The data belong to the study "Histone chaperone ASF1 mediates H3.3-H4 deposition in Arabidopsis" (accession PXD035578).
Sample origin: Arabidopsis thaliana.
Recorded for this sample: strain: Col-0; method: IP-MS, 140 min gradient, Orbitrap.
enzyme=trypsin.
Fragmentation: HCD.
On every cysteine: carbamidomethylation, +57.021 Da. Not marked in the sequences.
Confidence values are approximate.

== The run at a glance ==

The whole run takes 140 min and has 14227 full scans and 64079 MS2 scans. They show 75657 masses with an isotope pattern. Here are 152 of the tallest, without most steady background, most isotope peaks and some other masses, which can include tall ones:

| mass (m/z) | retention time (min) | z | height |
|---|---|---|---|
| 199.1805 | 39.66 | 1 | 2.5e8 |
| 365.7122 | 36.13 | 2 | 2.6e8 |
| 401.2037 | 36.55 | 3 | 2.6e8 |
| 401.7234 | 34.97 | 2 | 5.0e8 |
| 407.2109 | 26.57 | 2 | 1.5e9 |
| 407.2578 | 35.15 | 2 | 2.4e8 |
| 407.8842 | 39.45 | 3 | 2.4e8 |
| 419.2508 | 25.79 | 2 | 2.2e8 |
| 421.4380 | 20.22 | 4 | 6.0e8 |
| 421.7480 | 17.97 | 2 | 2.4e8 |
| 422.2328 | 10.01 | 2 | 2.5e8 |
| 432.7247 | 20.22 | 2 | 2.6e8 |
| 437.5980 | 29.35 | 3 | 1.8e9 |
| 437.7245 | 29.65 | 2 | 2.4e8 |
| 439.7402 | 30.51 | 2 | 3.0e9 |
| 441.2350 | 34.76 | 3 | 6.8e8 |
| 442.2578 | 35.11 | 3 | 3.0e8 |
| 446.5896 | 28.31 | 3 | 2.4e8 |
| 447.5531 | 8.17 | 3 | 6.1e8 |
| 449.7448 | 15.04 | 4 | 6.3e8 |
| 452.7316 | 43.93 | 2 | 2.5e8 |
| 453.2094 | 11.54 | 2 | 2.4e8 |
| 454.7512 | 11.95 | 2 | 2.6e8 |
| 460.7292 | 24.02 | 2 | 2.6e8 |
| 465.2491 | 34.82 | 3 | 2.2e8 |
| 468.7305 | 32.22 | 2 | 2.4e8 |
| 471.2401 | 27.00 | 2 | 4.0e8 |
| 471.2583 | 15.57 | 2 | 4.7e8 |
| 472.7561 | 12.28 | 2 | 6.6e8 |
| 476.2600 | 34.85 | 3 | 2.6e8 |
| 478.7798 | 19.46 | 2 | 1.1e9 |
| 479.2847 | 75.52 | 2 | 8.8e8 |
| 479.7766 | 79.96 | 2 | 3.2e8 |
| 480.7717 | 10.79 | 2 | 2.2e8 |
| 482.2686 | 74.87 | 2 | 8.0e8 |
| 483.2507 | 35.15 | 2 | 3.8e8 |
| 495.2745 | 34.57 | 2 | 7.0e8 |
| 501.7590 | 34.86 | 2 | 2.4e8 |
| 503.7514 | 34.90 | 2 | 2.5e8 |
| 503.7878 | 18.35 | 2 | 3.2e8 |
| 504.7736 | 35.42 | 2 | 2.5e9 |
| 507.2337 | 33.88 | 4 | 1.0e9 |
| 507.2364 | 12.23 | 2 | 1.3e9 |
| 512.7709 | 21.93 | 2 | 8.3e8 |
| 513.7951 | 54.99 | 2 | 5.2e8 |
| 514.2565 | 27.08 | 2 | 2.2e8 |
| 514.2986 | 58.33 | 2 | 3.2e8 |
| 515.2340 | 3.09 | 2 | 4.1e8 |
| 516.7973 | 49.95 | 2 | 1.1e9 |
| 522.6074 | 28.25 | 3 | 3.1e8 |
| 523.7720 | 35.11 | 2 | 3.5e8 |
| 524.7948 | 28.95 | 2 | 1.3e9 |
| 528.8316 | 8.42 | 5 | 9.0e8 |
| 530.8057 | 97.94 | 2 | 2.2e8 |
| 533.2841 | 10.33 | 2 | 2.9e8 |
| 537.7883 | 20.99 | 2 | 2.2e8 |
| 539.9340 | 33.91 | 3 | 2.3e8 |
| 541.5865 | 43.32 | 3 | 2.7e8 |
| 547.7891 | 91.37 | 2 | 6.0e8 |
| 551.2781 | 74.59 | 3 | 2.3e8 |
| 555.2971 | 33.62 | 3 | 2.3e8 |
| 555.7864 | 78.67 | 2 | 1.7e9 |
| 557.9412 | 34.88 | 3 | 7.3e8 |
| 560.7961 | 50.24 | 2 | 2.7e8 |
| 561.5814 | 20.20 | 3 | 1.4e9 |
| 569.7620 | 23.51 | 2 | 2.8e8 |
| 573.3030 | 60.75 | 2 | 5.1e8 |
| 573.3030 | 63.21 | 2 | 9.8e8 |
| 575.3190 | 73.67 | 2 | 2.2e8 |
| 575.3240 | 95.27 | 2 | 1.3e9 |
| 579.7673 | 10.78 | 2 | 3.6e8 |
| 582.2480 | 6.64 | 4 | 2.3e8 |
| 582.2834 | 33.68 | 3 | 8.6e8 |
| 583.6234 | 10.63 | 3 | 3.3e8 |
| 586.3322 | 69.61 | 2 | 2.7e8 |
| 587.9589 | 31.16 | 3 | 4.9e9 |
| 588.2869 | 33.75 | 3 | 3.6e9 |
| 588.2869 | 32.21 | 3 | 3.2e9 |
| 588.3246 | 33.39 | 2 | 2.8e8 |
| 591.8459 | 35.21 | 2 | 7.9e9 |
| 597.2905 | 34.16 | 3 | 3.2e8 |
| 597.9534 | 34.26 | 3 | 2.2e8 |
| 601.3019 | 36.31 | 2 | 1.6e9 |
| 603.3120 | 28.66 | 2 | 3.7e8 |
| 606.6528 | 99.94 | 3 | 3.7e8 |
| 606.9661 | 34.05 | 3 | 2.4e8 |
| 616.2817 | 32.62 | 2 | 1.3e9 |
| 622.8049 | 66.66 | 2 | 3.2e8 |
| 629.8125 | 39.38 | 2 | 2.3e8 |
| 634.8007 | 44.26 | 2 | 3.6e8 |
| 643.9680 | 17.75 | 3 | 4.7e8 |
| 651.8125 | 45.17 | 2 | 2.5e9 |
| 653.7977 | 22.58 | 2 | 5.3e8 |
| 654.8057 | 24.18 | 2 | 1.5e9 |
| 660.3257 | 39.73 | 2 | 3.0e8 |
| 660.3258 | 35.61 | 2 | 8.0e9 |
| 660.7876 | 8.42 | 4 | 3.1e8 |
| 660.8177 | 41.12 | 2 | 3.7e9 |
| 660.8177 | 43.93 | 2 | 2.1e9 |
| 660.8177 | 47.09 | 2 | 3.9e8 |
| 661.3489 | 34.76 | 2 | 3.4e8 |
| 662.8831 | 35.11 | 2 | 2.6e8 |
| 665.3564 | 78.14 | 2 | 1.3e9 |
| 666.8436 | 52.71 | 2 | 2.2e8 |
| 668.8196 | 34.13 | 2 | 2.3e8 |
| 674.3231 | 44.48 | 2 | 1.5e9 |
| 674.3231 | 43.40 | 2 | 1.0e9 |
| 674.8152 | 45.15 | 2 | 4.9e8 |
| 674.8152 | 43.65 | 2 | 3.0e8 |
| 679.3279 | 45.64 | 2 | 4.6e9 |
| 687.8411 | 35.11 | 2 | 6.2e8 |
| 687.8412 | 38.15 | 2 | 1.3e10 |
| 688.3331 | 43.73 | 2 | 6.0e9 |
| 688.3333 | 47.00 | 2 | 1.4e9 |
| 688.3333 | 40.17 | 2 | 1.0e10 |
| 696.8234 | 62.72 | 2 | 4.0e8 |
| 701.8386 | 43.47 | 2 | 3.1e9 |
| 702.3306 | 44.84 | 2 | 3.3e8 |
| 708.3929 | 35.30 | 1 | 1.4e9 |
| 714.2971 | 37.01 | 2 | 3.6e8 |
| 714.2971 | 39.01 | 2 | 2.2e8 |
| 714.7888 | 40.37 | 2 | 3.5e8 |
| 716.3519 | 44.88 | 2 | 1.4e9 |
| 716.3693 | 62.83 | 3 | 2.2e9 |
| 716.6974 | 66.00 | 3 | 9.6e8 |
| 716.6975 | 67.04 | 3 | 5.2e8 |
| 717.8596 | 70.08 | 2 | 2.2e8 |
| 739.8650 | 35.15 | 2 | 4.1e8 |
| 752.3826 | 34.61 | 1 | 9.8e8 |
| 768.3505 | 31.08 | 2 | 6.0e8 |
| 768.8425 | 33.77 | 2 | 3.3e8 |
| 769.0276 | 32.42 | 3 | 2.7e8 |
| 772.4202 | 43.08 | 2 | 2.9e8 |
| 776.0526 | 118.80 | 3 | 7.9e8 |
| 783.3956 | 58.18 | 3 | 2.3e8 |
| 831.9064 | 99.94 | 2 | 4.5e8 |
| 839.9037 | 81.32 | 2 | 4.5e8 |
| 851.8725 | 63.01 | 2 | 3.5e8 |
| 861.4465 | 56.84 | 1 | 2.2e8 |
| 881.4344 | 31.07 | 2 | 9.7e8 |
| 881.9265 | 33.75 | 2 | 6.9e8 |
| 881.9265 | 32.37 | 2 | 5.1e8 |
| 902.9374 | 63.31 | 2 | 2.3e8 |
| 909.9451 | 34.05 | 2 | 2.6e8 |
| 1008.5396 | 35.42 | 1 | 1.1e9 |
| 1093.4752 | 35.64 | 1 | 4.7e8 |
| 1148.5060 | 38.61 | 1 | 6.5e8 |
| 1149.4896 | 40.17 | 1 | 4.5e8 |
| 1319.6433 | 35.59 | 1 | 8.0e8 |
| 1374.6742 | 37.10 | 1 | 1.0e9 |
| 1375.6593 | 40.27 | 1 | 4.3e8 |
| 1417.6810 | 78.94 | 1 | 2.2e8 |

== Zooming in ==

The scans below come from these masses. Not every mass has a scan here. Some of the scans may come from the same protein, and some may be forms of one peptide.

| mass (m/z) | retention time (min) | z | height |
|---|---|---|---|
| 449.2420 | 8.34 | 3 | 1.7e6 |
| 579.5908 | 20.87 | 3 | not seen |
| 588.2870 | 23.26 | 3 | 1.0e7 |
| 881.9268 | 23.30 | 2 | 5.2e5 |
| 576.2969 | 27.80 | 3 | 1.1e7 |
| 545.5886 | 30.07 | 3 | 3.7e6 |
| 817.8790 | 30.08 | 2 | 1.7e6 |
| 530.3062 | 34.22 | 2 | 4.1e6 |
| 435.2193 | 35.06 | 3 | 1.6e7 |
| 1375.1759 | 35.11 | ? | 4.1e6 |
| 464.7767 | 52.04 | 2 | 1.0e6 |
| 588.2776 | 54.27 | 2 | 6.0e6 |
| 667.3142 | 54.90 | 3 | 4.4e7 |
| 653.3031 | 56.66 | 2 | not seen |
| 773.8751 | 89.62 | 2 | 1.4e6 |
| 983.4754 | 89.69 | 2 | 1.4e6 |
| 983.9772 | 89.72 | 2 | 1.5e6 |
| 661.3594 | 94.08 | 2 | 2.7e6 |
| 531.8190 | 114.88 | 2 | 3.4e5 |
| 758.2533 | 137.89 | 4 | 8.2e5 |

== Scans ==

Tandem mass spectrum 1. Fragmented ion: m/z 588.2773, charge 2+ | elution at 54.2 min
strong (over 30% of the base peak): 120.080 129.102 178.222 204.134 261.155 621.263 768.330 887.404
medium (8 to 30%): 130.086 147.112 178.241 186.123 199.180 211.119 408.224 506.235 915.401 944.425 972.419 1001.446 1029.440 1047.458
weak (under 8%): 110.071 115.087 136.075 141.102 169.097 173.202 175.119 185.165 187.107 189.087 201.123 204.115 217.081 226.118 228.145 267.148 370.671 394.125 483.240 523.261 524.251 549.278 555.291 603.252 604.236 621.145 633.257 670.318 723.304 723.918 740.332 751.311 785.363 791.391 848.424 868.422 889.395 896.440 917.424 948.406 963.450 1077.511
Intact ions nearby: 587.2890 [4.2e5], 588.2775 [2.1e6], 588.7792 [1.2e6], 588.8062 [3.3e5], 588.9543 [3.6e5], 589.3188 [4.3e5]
Fragment assignments:
| m/z | ion |
|---|---|
| 147.112 | y1 +K |
| 204.134 | y2 +G |
| 261.155 | y3 +G |
| 408.224 | y4 +F |
| 555.291 | y5 +F |
| 670.318 | y6 +D |
| 948.406 | y8 +YD |
| 228.145 | b2 +AR |
| 506.235 | b4 +YD |
| 621.263 | b5 +D |
| 768.330 | b6 +F |
| 915.401 | b7 +F |
| 972.419 | b8 +G |
| 1029.440 | b9 +G |
| 129.102 | y1-H2O |
| 130.086 | y1-NH3 |
| 186.123 | y2-H2O |
| 187.107 | y2-NH3 |
| 211.119 | b2-NH3 |
| 603.252 | b5-H2O |
| 604.236 | b5-NH3 |
| 740.332 | a6 |
| 887.404 | a7 |
| 944.425 | a8 |
| 1001.446 | a9 |
| 394.125 | internal YDD |
| 120.080 | Imm-F |
| 136.075 | Imm-Y |
Best candidate: ARYDDFFGGK (confidence 0.99)

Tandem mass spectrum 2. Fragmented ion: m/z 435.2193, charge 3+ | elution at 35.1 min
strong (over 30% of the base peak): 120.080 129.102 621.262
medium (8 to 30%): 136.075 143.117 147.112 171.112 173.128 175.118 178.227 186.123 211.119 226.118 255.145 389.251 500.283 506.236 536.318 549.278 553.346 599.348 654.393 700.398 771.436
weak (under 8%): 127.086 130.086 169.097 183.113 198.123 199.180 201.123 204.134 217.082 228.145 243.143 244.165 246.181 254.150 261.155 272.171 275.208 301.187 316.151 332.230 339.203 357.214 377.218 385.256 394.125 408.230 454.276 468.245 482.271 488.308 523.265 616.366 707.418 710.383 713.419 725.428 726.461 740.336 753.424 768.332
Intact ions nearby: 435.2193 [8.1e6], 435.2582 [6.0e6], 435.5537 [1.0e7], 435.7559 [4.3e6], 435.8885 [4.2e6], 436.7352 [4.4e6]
Against scan 1, the neutral mass is about 128.10 Da heavier. Shared peaks include that scan's b2, b4, b5, b6 and y1. Shifted by that mass: that scan's y2 to 332.230 (y3 here), y3 to 389.251 (y4 here), y4 to 536.318 (y5 here).
Fragment assignments:
| m/z | ion |
|---|---|
| 147.112 | y1 +K |
| 275.208 | y2 +K |
| 332.230 | y3 +G |
| 389.251 | y4 +G |
| 536.318 | y5 +F |
| 228.145 | b2 +AR |
| 506.236 | b4 +YD |
| 621.262 | b5 +D |
| 768.332 | b6 +F |
| 129.102 | y1-H2O |
| 130.086 | y1-NH3 |
| 211.119 | b2-NH3 |
| 740.336 | a6 |
| 186.123 | internal GK |
| 243.143 | internal GGK |
| 394.125 | internal YDD |
| 120.080 | Imm-F |
| 136.075 | Imm-Y |
Best candidate: ARYDDFFGGKK (confidence 0.99)

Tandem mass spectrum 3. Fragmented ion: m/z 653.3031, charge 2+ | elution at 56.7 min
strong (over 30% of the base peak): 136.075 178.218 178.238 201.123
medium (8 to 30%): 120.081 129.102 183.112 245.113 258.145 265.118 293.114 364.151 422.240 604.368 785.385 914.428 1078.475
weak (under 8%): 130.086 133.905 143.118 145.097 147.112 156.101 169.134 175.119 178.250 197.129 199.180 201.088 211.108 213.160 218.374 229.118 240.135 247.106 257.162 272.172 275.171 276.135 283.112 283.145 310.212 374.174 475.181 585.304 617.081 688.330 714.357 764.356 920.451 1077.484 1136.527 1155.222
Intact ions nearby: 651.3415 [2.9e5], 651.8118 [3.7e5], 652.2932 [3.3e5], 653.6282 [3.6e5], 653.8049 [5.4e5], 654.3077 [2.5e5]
Fragment assignments:
| m/z | ion |
|---|---|
| 147.112 | y1 +K |
| 275.171 | y2 +Q |
| 422.240 | y3 +F |
| 585.304 | y4 +Y |
| 714.357 | y5 +E |
| 785.385 | y6 +A |
| 914.428 | y7 +E |
| 1077.484 | y8 +Y |
| 229.118 | b2 +EV |
| 129.102 | y1-H2O |
| 130.086 | y1-NH3 |
| 257.162 | y2-H2O |
| 258.145 | y2-NH3 |
| 211.108 | b2-H2O |
| 374.174 | b3-H2O |
| 201.123 | a2 |
| 364.151 | internal YEA |
| 120.081 | Imm-F |
| 136.075 | Imm-Y |
Best candidate: EVYEAEYFQK (confidence 0.99)

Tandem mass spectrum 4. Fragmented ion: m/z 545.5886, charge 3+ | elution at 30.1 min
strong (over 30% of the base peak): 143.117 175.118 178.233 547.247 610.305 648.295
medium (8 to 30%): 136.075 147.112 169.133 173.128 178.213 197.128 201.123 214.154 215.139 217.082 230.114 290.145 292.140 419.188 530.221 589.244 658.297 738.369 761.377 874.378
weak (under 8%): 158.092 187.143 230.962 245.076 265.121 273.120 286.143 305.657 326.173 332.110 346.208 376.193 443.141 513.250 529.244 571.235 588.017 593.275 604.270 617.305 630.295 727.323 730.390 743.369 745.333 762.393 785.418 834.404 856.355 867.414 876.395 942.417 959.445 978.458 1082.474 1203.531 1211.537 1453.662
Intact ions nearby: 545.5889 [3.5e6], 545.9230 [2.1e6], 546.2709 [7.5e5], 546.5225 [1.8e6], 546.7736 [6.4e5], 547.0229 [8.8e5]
Fragment assignments:
| m/z | ion |
|---|---|
| 175.118 | y1 +R |
| 290.145 | y2 +D |
| 419.188 | y3 +E |
| 547.247 | y4 +Q |
| 648.295 | y5 +T |
| 761.377 | y6 +L |
| 286.143 | b3 +GDI |
| 658.297 | b6 +KDE |
| 745.333 | b7 +S |
| 874.378 | b8 +E |
| 158.092 | y1-NH3 |
| 273.120 | y2-NH3 |
| 530.221 | y4-NH3 |
| 265.121 | y4-H2O²⁺ |
| 743.369 | y6-H2O |
| 959.445 | y8-H2O |
| 727.323 | b7-H2O |
| 332.110 | internal DES |
Best candidate: GDIKDESELTQEDR (confidence 0.99)

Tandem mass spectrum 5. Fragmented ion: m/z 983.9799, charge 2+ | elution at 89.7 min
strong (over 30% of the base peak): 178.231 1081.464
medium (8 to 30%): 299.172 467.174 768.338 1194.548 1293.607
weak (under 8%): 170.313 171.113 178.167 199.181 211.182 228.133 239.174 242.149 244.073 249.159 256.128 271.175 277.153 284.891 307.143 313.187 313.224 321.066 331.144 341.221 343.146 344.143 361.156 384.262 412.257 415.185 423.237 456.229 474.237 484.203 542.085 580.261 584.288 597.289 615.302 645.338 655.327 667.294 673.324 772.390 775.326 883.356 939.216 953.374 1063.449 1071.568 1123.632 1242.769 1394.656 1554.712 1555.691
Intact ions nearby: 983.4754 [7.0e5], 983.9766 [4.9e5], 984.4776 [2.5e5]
Fragment assignments:
| m/z | ion |
|---|---|
| 307.143 | y2 +CK |
| 467.174 | y3 +C |
| 580.261 | y4 +L |
| 667.294 | y5 +S |
| 768.338 | y6 +T |
| 883.356 | y7 +D |
| 1081.464 | y9 +PT |
| 1194.548 | y10 +I |
| 1293.607 | y11 +V |
| 1394.656 | y12 +T |
| 1554.712 | y13 +C |
| 171.113 | b2 +AV |
| 242.149 | b3 +A |
| 299.172 | b4 +G |
| 412.257 | b5 +I |
| 673.324 | b7 +CT |
| 772.390 | b8 +V |
| 1063.449 | y9-H2O |
| 655.327 | b7-H2O |
| 271.175 | a4 |
| 384.262 | a5 |
| 645.338 | a7 |
| 228.133 | internal VAG |
| 321.066 | internal CC |
| 331.144 | internal GIC |
| 341.221 | internal VAGI |
| 343.146 | internal CTV-H2O |
| 361.156 | internal CTV |
| 415.185 | internal PTDT |
| 474.237 | internal ICTV |
| 615.302 | internal PTDTSL |
Best candidate: AVAGICTVIPTDTSLCCK via the M+1 peak (confidence 0.99)

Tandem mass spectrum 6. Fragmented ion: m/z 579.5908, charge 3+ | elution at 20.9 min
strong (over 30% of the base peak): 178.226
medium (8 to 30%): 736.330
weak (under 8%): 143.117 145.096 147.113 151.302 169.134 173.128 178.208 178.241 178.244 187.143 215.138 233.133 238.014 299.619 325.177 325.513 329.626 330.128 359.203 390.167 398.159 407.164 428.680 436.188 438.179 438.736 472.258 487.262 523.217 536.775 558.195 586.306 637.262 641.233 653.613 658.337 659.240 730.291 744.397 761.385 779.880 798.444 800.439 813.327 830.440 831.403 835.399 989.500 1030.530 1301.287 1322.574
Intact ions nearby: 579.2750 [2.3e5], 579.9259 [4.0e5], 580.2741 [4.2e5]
Fragment assignments:
| m/z | ion |
|---|---|
| 147.113 | y1 +K |
| 436.188 | y3 +CE |
| 523.217 | y4 +S |
| 637.262 | y5 +N |
| 736.330 | y6 +V |
| 835.399 | y7 +V |
| 558.195 | b5 |
| 659.240 | b6 +T |
| 330.128 | b6²⁺ |
| 730.291 | b7 +A |
| 641.233 | b6-H2O |
| 813.327 | b8-H2O |
| 407.164 | b8-H2O²⁺ |
Best candidate: HM[Oxidation]SDATATAVVNSCEK (confidence 0.99)

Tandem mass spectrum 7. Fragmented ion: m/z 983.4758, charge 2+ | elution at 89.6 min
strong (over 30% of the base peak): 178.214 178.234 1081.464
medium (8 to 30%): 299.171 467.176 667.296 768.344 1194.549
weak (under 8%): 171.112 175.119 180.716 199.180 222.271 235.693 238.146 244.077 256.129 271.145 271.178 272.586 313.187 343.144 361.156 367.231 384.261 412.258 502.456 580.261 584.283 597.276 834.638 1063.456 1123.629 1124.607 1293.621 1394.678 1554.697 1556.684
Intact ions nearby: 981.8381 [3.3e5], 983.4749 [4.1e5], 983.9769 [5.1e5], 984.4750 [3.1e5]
Fragment assignments:
| m/z | ion |
|---|---|
| 467.176 | y3 +CCK |
| 580.261 | y4 +L |
| 667.296 | y5 +S |
| 768.344 | y6 +T |
| 1081.464 | y9 +PTD |
| 1194.549 | y10 +I |
| 1293.621 | y11 +V |
| 1394.678 | y12 +T |
| 1554.697 | y13 +C |
| 171.112 | b2 +AV |
| 299.171 | b4 +AG |
| 412.258 | b5 +I |
| 1063.456 | y9-H2O |
| 271.178 | a4 |
| 384.261 | a5 |
| 343.144 | internal CTV-H2O |
| 361.156 | internal CTV |
Best candidate: AVAGICTVIPTDTSLCCK (confidence 0.99)

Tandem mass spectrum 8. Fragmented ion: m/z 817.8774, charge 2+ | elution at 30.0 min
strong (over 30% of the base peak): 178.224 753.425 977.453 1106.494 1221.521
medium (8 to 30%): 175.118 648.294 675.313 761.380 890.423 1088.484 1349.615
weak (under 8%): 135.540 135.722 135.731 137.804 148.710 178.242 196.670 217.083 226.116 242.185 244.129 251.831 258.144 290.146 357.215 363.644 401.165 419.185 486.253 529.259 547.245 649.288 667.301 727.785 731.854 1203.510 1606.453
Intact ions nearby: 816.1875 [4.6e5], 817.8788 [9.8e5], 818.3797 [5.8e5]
Same neutral mass as scan 4, in a different charge state and at about the same time. Shared peaks include scan 4's y1, y2, y3, y4, y5 and y6.
Fragment assignments:
| m/z | ion |
|---|---|
| 175.118 | y1 +R |
| 290.146 | y2 +D |
| 419.185 | y3 +E |
| 547.245 | y4 +Q |
| 648.294 | y5 +T |
| 761.380 | y6 +L |
| 890.423 | y7 +E |
| 977.453 | y8 +S |
| 1106.494 | y9 +E |
| 1221.521 | y10 +D |
| 1349.615 | y11 +K |
| 675.313 | y11²⁺ |
| 731.854 | y12²⁺ +I |
| 529.259 | b5 |
| 1088.484 | y9-H2O |
| 1203.510 | y10-H2O |
| 258.144 | a3 |
| 217.083 | internal ES |
| 242.185 | internal IK |
| 244.129 | internal KD |
| 357.215 | internal DIK |
| 486.253 | internal IKDE |
Best candidate: GDIKDESELTQEDR (confidence 0.99)

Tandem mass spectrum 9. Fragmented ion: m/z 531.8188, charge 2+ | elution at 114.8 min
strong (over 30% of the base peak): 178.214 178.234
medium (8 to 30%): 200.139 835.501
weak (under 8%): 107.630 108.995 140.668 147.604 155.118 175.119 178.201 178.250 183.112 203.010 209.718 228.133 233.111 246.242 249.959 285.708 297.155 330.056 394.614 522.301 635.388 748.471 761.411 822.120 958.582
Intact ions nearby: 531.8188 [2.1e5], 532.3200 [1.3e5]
Fragment assignments:
| m/z | ion |
|---|---|
| 175.119 | y1 +R |
| 522.301 | y4 +SFI |
| 635.388 | y5 +I |
| 748.471 | y6 +L |
| 835.501 | y7 +S |
| 228.133 | b2 +NL |
| 297.155 | b3-H2O |
| 200.139 | a2 |
Best candidate: NLSLISFIR (confidence 0.99)

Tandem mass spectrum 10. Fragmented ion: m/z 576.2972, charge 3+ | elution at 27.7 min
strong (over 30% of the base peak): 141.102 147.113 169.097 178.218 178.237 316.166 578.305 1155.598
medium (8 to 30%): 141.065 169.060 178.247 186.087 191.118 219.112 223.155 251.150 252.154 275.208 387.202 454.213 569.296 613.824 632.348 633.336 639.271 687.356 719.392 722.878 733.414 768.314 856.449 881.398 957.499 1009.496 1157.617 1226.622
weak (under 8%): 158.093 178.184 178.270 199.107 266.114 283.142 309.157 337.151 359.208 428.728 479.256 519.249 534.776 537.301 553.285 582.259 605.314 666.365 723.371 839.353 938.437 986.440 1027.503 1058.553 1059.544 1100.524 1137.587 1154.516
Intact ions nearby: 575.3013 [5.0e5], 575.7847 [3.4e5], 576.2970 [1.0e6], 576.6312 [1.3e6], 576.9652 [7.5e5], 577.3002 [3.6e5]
Fragment assignments:
| m/z | ion |
|---|---|
| 147.113 | y1 +K |
| 275.208 | y2 +K |
| 719.392 | y6 |
| 856.449 | y7 +H |
| 428.728 | y7²⁺ |
| 957.499 | y8 +T |
| 479.256 | y8²⁺ |
| 1058.553 | y9 +T |
| 1155.598 | y10 +P |
| 578.305 | y10²⁺ |
| 1226.622 | y11 +A |
| 613.824 | y11²⁺ |
| 687.356 | y12²⁺ +F |
| 722.878 | y13²⁺ +A |
| 186.087 | b2 +AN |
| 283.142 | b3 +P |
| 1137.587 | y10-H2O |
| 569.296 | y10-H2O²⁺ |
| 605.314 | y11-NH3²⁺ |
| 169.060 | b2-NH3 |
| 266.114 | b3-NH3 |
| 337.151 | b4-NH3 |
| 158.093 | a2 |
| 316.166 | internal PAF |
| 387.202 | internal PAFA |
| 639.271 | internal PTTHSD |
Best candidate: ANPAFAPTTHSDELKK (confidence 0.99)

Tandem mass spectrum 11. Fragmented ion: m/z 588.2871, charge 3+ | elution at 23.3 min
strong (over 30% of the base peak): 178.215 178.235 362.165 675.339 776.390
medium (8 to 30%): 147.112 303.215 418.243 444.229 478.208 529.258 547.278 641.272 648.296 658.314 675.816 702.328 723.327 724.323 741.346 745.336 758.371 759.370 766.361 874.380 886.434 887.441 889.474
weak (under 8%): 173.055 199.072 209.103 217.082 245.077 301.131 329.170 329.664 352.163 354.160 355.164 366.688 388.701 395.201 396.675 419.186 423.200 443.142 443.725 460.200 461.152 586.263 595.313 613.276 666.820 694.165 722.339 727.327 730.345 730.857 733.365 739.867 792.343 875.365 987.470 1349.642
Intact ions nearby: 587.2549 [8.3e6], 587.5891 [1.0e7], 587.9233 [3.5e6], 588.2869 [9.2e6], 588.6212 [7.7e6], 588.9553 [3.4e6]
Against scan 4, the neutral mass is about 128.10 Da heavier. Recurring here: that scan's b7 and b8. Shifted by that mass: scan 4's y1 to 303.215 (y2 here), y2 to 418.243 (y3 here), y3 to 547.278 (y4 here), y4 to 675.339 (y5 here), y5 to 776.390 (y6 here).
Fragment assignments:
| m/z | ion |
|---|---|
| 147.112 | y1 +K |
| 303.215 | y2 +R |
| 418.243 | y3 +D |
| 547.278 | y4 +E |
| 675.339 | y5 +Q |
| 776.390 | y6 +T |
| 388.701 | y6²⁺ |
| 889.474 | y7 +L |
| 1349.642 | y11 |
| 173.055 | b2 +GD |
| 529.258 | b5 +IKD |
| 658.314 | b6 +E |
| 745.336 | b7 +S |
| 874.380 | b8 +E |
| 987.470 | b9 +L |
| 329.170 | y5-H2O²⁺ |
| 329.664 | y5-NH3²⁺ |
| 758.371 | y6-H2O |
| 759.370 | y6-NH3 |
| 730.345 | y12-H2O²⁺ |
| 730.857 | y12-NH3²⁺ |
| 641.272 | b6-NH3 |
| 727.327 | b7-H2O |
| 199.072 | internal ES-H2O |
| 217.082 | internal ES |
| 245.077 | internal DE |
| 461.152 | internal DESE |
Best candidate: GDIKDESELTQEDRK (confidence 0.99)

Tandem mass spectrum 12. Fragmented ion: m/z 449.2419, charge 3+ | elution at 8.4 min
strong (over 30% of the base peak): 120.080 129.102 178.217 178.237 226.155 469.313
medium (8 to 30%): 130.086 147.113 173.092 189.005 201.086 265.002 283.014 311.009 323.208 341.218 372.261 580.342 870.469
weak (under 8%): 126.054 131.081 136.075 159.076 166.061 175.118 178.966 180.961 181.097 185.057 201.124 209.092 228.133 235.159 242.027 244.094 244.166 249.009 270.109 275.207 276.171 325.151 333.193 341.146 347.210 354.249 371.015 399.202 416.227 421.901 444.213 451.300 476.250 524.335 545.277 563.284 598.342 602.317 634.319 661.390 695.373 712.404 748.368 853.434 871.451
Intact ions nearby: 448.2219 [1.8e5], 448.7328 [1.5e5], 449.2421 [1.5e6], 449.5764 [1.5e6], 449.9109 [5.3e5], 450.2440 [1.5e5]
Fragment assignments:
| m/z | ion |
|---|---|
| 147.113 | y1 +K |
| 275.207 | y2 +K |
| 372.261 | y3 +P |
| 469.313 | y4 +P |
| 235.159 | y4²⁺ |
| 712.404 | y6 +NE |
| 870.469 | y8 +SA |
| 276.171 | b2 +FK |
| 347.210 | b3 +A |
| 476.250 | b4 +E |
| 563.284 | b5 +S |
| 634.319 | b6 +A |
| 748.368 | b7 +N |
| 129.102 | y1-H2O |
| 130.086 | y1-NH3 |
| 354.249 | y3-H2O |
| 451.300 | y4-H2O |
| 580.342 | y5-H2O |
| 695.373 | y6-NH3 |
| 853.434 | y8-NH3 |
| 545.277 | b5-H2O |
| 323.208 | internal PPK |
| 341.146 | internal NEP |
| 120.080 | Imm-F |
Best candidate: FKAESANEPPKK (confidence 0.99)

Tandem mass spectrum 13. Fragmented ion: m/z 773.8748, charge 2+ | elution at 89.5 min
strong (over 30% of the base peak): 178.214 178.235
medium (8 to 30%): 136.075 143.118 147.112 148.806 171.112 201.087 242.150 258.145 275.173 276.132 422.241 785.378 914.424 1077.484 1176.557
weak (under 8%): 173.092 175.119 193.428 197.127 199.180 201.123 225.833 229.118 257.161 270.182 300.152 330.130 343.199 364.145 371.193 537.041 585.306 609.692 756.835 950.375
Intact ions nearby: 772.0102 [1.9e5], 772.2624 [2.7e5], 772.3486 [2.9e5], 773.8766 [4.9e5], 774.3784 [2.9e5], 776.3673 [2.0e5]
Relative to scan 3, this peptide measures about 241.14 Da heavier. Shared peaks include scan 3's y1, y2, y3, y4, y6, y7 and y8.
Fragment assignments:
| m/z | ion |
|---|---|
| 147.112 | y1 +K |
| 275.173 | y2 +Q |
| 422.241 | y3 +F |
| 585.306 | y4 +Y |
| 785.378 | y6 +AE |
| 914.424 | y7 +E |
| 1077.484 | y8 +Y |
| 1176.557 | y9 +V |
| 171.112 | b2 +GL |
| 242.150 | b3 +A |
| 371.193 | b4 +E |
| 257.161 | y2-H2O |
| 258.145 | y2-NH3 |
| 143.118 | a2 |
| 343.199 | a4 |
| 173.092 | internal AE-CO |
| 201.087 | internal AE |
| 201.123 | internal EV-CO |
| 229.118 | internal EV |
| 276.132 | internal FQ |
| 330.130 | internal EAE |
| 136.075 | Imm-Y |
Best candidate: GLAEVYEAEYFQK (confidence 0.99)

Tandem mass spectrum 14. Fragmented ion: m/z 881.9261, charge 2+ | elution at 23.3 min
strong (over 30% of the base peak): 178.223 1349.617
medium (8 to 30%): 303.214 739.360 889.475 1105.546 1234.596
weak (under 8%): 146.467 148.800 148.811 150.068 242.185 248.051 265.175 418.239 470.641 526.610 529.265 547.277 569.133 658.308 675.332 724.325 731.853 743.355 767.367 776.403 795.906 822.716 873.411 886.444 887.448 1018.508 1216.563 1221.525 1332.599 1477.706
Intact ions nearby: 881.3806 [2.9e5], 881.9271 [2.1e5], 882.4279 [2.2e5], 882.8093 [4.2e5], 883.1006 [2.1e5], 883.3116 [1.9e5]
The same neutral mass as scan 11, at another charge and at about the same time. Shared peaks include scan 11's b6, y2, y3, y4, y5, y6, y7 and y11.
Fragment assignments:
| m/z | ion |
|---|---|
| 303.214 | y2 +RK |
| 418.239 | y3 +D |
| 547.277 | y4 +E |
| 675.332 | y5 +Q |
| 776.403 | y6 +T |
| 889.475 | y7 +L |
| 1018.508 | y8 +E |
| 1105.546 | y9 +S |
| 1234.596 | y10 +E |
| 1349.617 | y11 +D |
| 1477.706 | y12 +K |
| 739.360 | y12²⁺ |
| 795.906 | y13²⁺ +I |
| 529.265 | b5 |
| 658.308 | b6 +E |
| 1216.563 | b11 |
| 1332.599 | y11-NH3 |
| 873.411 | parent-NH3²⁺ |
| 242.185 | internal IK |
Best candidate: GDIKDESELTQEDRK (confidence 0.99)

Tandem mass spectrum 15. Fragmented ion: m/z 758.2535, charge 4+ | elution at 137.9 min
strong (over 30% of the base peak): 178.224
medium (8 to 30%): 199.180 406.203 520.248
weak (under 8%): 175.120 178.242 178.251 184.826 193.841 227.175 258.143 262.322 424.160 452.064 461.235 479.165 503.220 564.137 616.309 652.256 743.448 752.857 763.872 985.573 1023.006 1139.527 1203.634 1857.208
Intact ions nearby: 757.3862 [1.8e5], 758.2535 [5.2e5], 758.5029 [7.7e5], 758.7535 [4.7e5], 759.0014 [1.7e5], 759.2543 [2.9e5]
Fragment assignments: no ion series assigned
Best candidate: unknown

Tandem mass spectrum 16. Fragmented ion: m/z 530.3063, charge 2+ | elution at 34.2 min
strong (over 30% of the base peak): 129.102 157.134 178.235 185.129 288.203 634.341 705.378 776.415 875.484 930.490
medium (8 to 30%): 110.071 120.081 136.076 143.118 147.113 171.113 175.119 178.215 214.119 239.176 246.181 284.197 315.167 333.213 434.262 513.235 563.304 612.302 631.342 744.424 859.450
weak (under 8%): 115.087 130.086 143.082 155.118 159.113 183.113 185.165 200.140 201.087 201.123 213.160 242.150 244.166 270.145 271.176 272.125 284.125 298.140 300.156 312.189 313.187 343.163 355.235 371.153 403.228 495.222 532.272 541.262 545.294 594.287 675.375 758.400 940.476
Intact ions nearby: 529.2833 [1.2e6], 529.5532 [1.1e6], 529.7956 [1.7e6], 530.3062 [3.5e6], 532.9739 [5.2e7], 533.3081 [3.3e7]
Fragment assignments:
| m/z | ion |
|---|---|
| 147.113 | y1 +K |
| 246.181 | y2 +V |
| 333.213 | y3 +S |
| 434.262 | y4 +T |
| 563.304 | y5 +E |
| 634.341 | y6 +A |
| 705.378 | y7 +A |
| 776.415 | y8 +A |
| 875.484 | y9 +V |
| 185.129 | b2 +AL |
| 284.197 | b3 +V |
| 355.235 | b4 +A |
| 129.102 | y1-H2O |
| 130.086 | y1-NH3 |
| 545.294 | y5-H2O |
| 758.400 | y8-H2O |
| 157.134 | a2 |
| 115.087 | internal AA-CO |
| 143.082 | internal AA |
| 143.118 | internal VA-CO |
| 171.113 | internal VA |
| 185.165 | internal LV-CO |
| 201.087 | internal AE |
| 213.160 | internal LV |
| 214.119 | internal AAA |
| 242.150 | internal VAA |
| 272.125 | internal AAE |
| 313.187 | internal VAAA |
| 343.163 | internal AAAE |
Best candidate: ALVAAAETSVK (confidence 0.99)

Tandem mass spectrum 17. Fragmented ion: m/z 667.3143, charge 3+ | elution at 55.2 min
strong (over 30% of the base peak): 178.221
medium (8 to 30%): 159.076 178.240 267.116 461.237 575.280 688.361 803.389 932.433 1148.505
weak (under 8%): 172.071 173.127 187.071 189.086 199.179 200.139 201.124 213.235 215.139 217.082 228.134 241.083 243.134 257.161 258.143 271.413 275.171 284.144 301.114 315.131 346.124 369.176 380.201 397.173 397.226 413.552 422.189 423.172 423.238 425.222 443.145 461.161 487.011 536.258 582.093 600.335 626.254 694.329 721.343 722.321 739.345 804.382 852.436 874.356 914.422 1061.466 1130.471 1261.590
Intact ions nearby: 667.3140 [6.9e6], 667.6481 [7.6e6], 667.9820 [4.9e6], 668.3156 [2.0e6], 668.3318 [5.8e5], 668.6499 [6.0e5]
Fragment assignments: no ion series assigned
Best candidate: not identified

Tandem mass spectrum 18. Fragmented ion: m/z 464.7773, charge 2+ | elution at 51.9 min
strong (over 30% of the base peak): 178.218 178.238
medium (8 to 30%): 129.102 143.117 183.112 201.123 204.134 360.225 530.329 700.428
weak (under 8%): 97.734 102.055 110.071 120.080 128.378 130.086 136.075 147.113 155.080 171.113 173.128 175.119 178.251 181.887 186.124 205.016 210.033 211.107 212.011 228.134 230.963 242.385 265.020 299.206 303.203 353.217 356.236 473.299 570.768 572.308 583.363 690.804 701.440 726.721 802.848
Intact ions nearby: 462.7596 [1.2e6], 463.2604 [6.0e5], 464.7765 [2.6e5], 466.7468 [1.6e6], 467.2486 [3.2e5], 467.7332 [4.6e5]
Fragment assignments:
| m/z | ion |
|---|---|
| 147.113 | y1 +K |
| 204.134 | y2 +G |
| 303.203 | y3 +V |
| 360.225 | y4 +G |
| 530.329 | y6 +GI |
| 700.428 | y8 +GI |
| 129.102 | y1-H2O |
| 130.086 | y1-NH3 |
| 186.124 | y2-H2O |
| 211.107 | b2-H2O |
| 102.055 | a1 |
| 201.123 | a2 |
| 228.134 | internal GIG |
Best candidate: EVGIGIGVGK (confidence 0.99)

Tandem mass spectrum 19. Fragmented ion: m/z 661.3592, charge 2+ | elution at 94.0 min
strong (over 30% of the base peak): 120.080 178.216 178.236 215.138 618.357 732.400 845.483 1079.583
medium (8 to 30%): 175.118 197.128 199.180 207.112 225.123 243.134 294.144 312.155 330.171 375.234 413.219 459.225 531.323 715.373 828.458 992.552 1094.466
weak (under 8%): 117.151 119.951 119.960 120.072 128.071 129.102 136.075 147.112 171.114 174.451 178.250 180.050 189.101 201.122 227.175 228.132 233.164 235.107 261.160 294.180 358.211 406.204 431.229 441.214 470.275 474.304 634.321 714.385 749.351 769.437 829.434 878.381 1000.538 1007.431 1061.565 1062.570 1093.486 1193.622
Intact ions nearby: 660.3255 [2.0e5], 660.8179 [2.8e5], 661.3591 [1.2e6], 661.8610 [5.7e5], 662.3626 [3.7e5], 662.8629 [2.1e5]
Fragment assignments: no ion series assigned
Best candidate: not identified

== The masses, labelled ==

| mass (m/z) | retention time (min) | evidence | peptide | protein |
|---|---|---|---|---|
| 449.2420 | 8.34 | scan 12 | FKAESANEPPKK | MPP10 |
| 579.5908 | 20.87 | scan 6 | HM[Oxidation]SDATATAVVNSCEK | Pectinesterase (A0A7G2EYJ5) |
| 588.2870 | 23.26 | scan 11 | GDIKDESELTQEDRK | MPP10 |
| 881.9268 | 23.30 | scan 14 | GDIKDESELTQEDRK | MPP10 |
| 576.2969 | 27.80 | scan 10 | ANPAFAPTTHSDELKK | MPP10 |
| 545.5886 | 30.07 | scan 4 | GDIKDESELTQEDR | MPP10 |
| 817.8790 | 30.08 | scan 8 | GDIKDESELTQEDR | MPP10 |
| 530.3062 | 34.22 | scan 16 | ALVAAAETSVK | Pectinesterase (A0A7G2EYJ5) |
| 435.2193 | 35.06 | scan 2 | ARYDDFFGGKK | MPP10 |
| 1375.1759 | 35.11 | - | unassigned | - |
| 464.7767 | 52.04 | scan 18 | EVGIGIGVGK | Pectinesterase (A0A7G2EYJ5) |
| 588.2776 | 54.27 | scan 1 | ARYDDFFGGK | MPP10 |
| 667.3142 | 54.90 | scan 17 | unassigned | - |
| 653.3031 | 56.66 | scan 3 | EVYEAEYFQK | MPP10 |
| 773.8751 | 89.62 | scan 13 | GLAEVYEAEYFQK | MPP10 |
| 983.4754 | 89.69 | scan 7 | AVAGICTVIPTDTSLCCK | Pectinesterase (A0A7G2EYJ5) |
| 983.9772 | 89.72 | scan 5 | AVAGICTVIPTDTSLCCK via the M+1 peak | Pectinesterase (A0A7G2EYJ5) |
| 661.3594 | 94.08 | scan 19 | unassigned | - |
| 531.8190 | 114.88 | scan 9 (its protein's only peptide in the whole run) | NLSLISFIR | hypothetical protein (A0A7G2FED2) (rests on one peptide) |
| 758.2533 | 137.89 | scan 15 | unassigned | - |

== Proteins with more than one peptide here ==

- Scans 1, 2, 3, 4, 8, 10, 11, 12, 13 and 14: 8 peptides of M phase phosphoprotein 10 (MPP10, Q9FJY5). These scans cover residues 244-254, 388-416, 480-494 and 504-515 of its 524 residues.
- Scans 5, 6, 7, 16 and 18: 4 peptides of Pectinesterase (AT9943_LOCUS14282, A0A7G2EYJ5). These scans cover residues 36-53, 69-79, 92-107 and 163-172 of its 681 residues.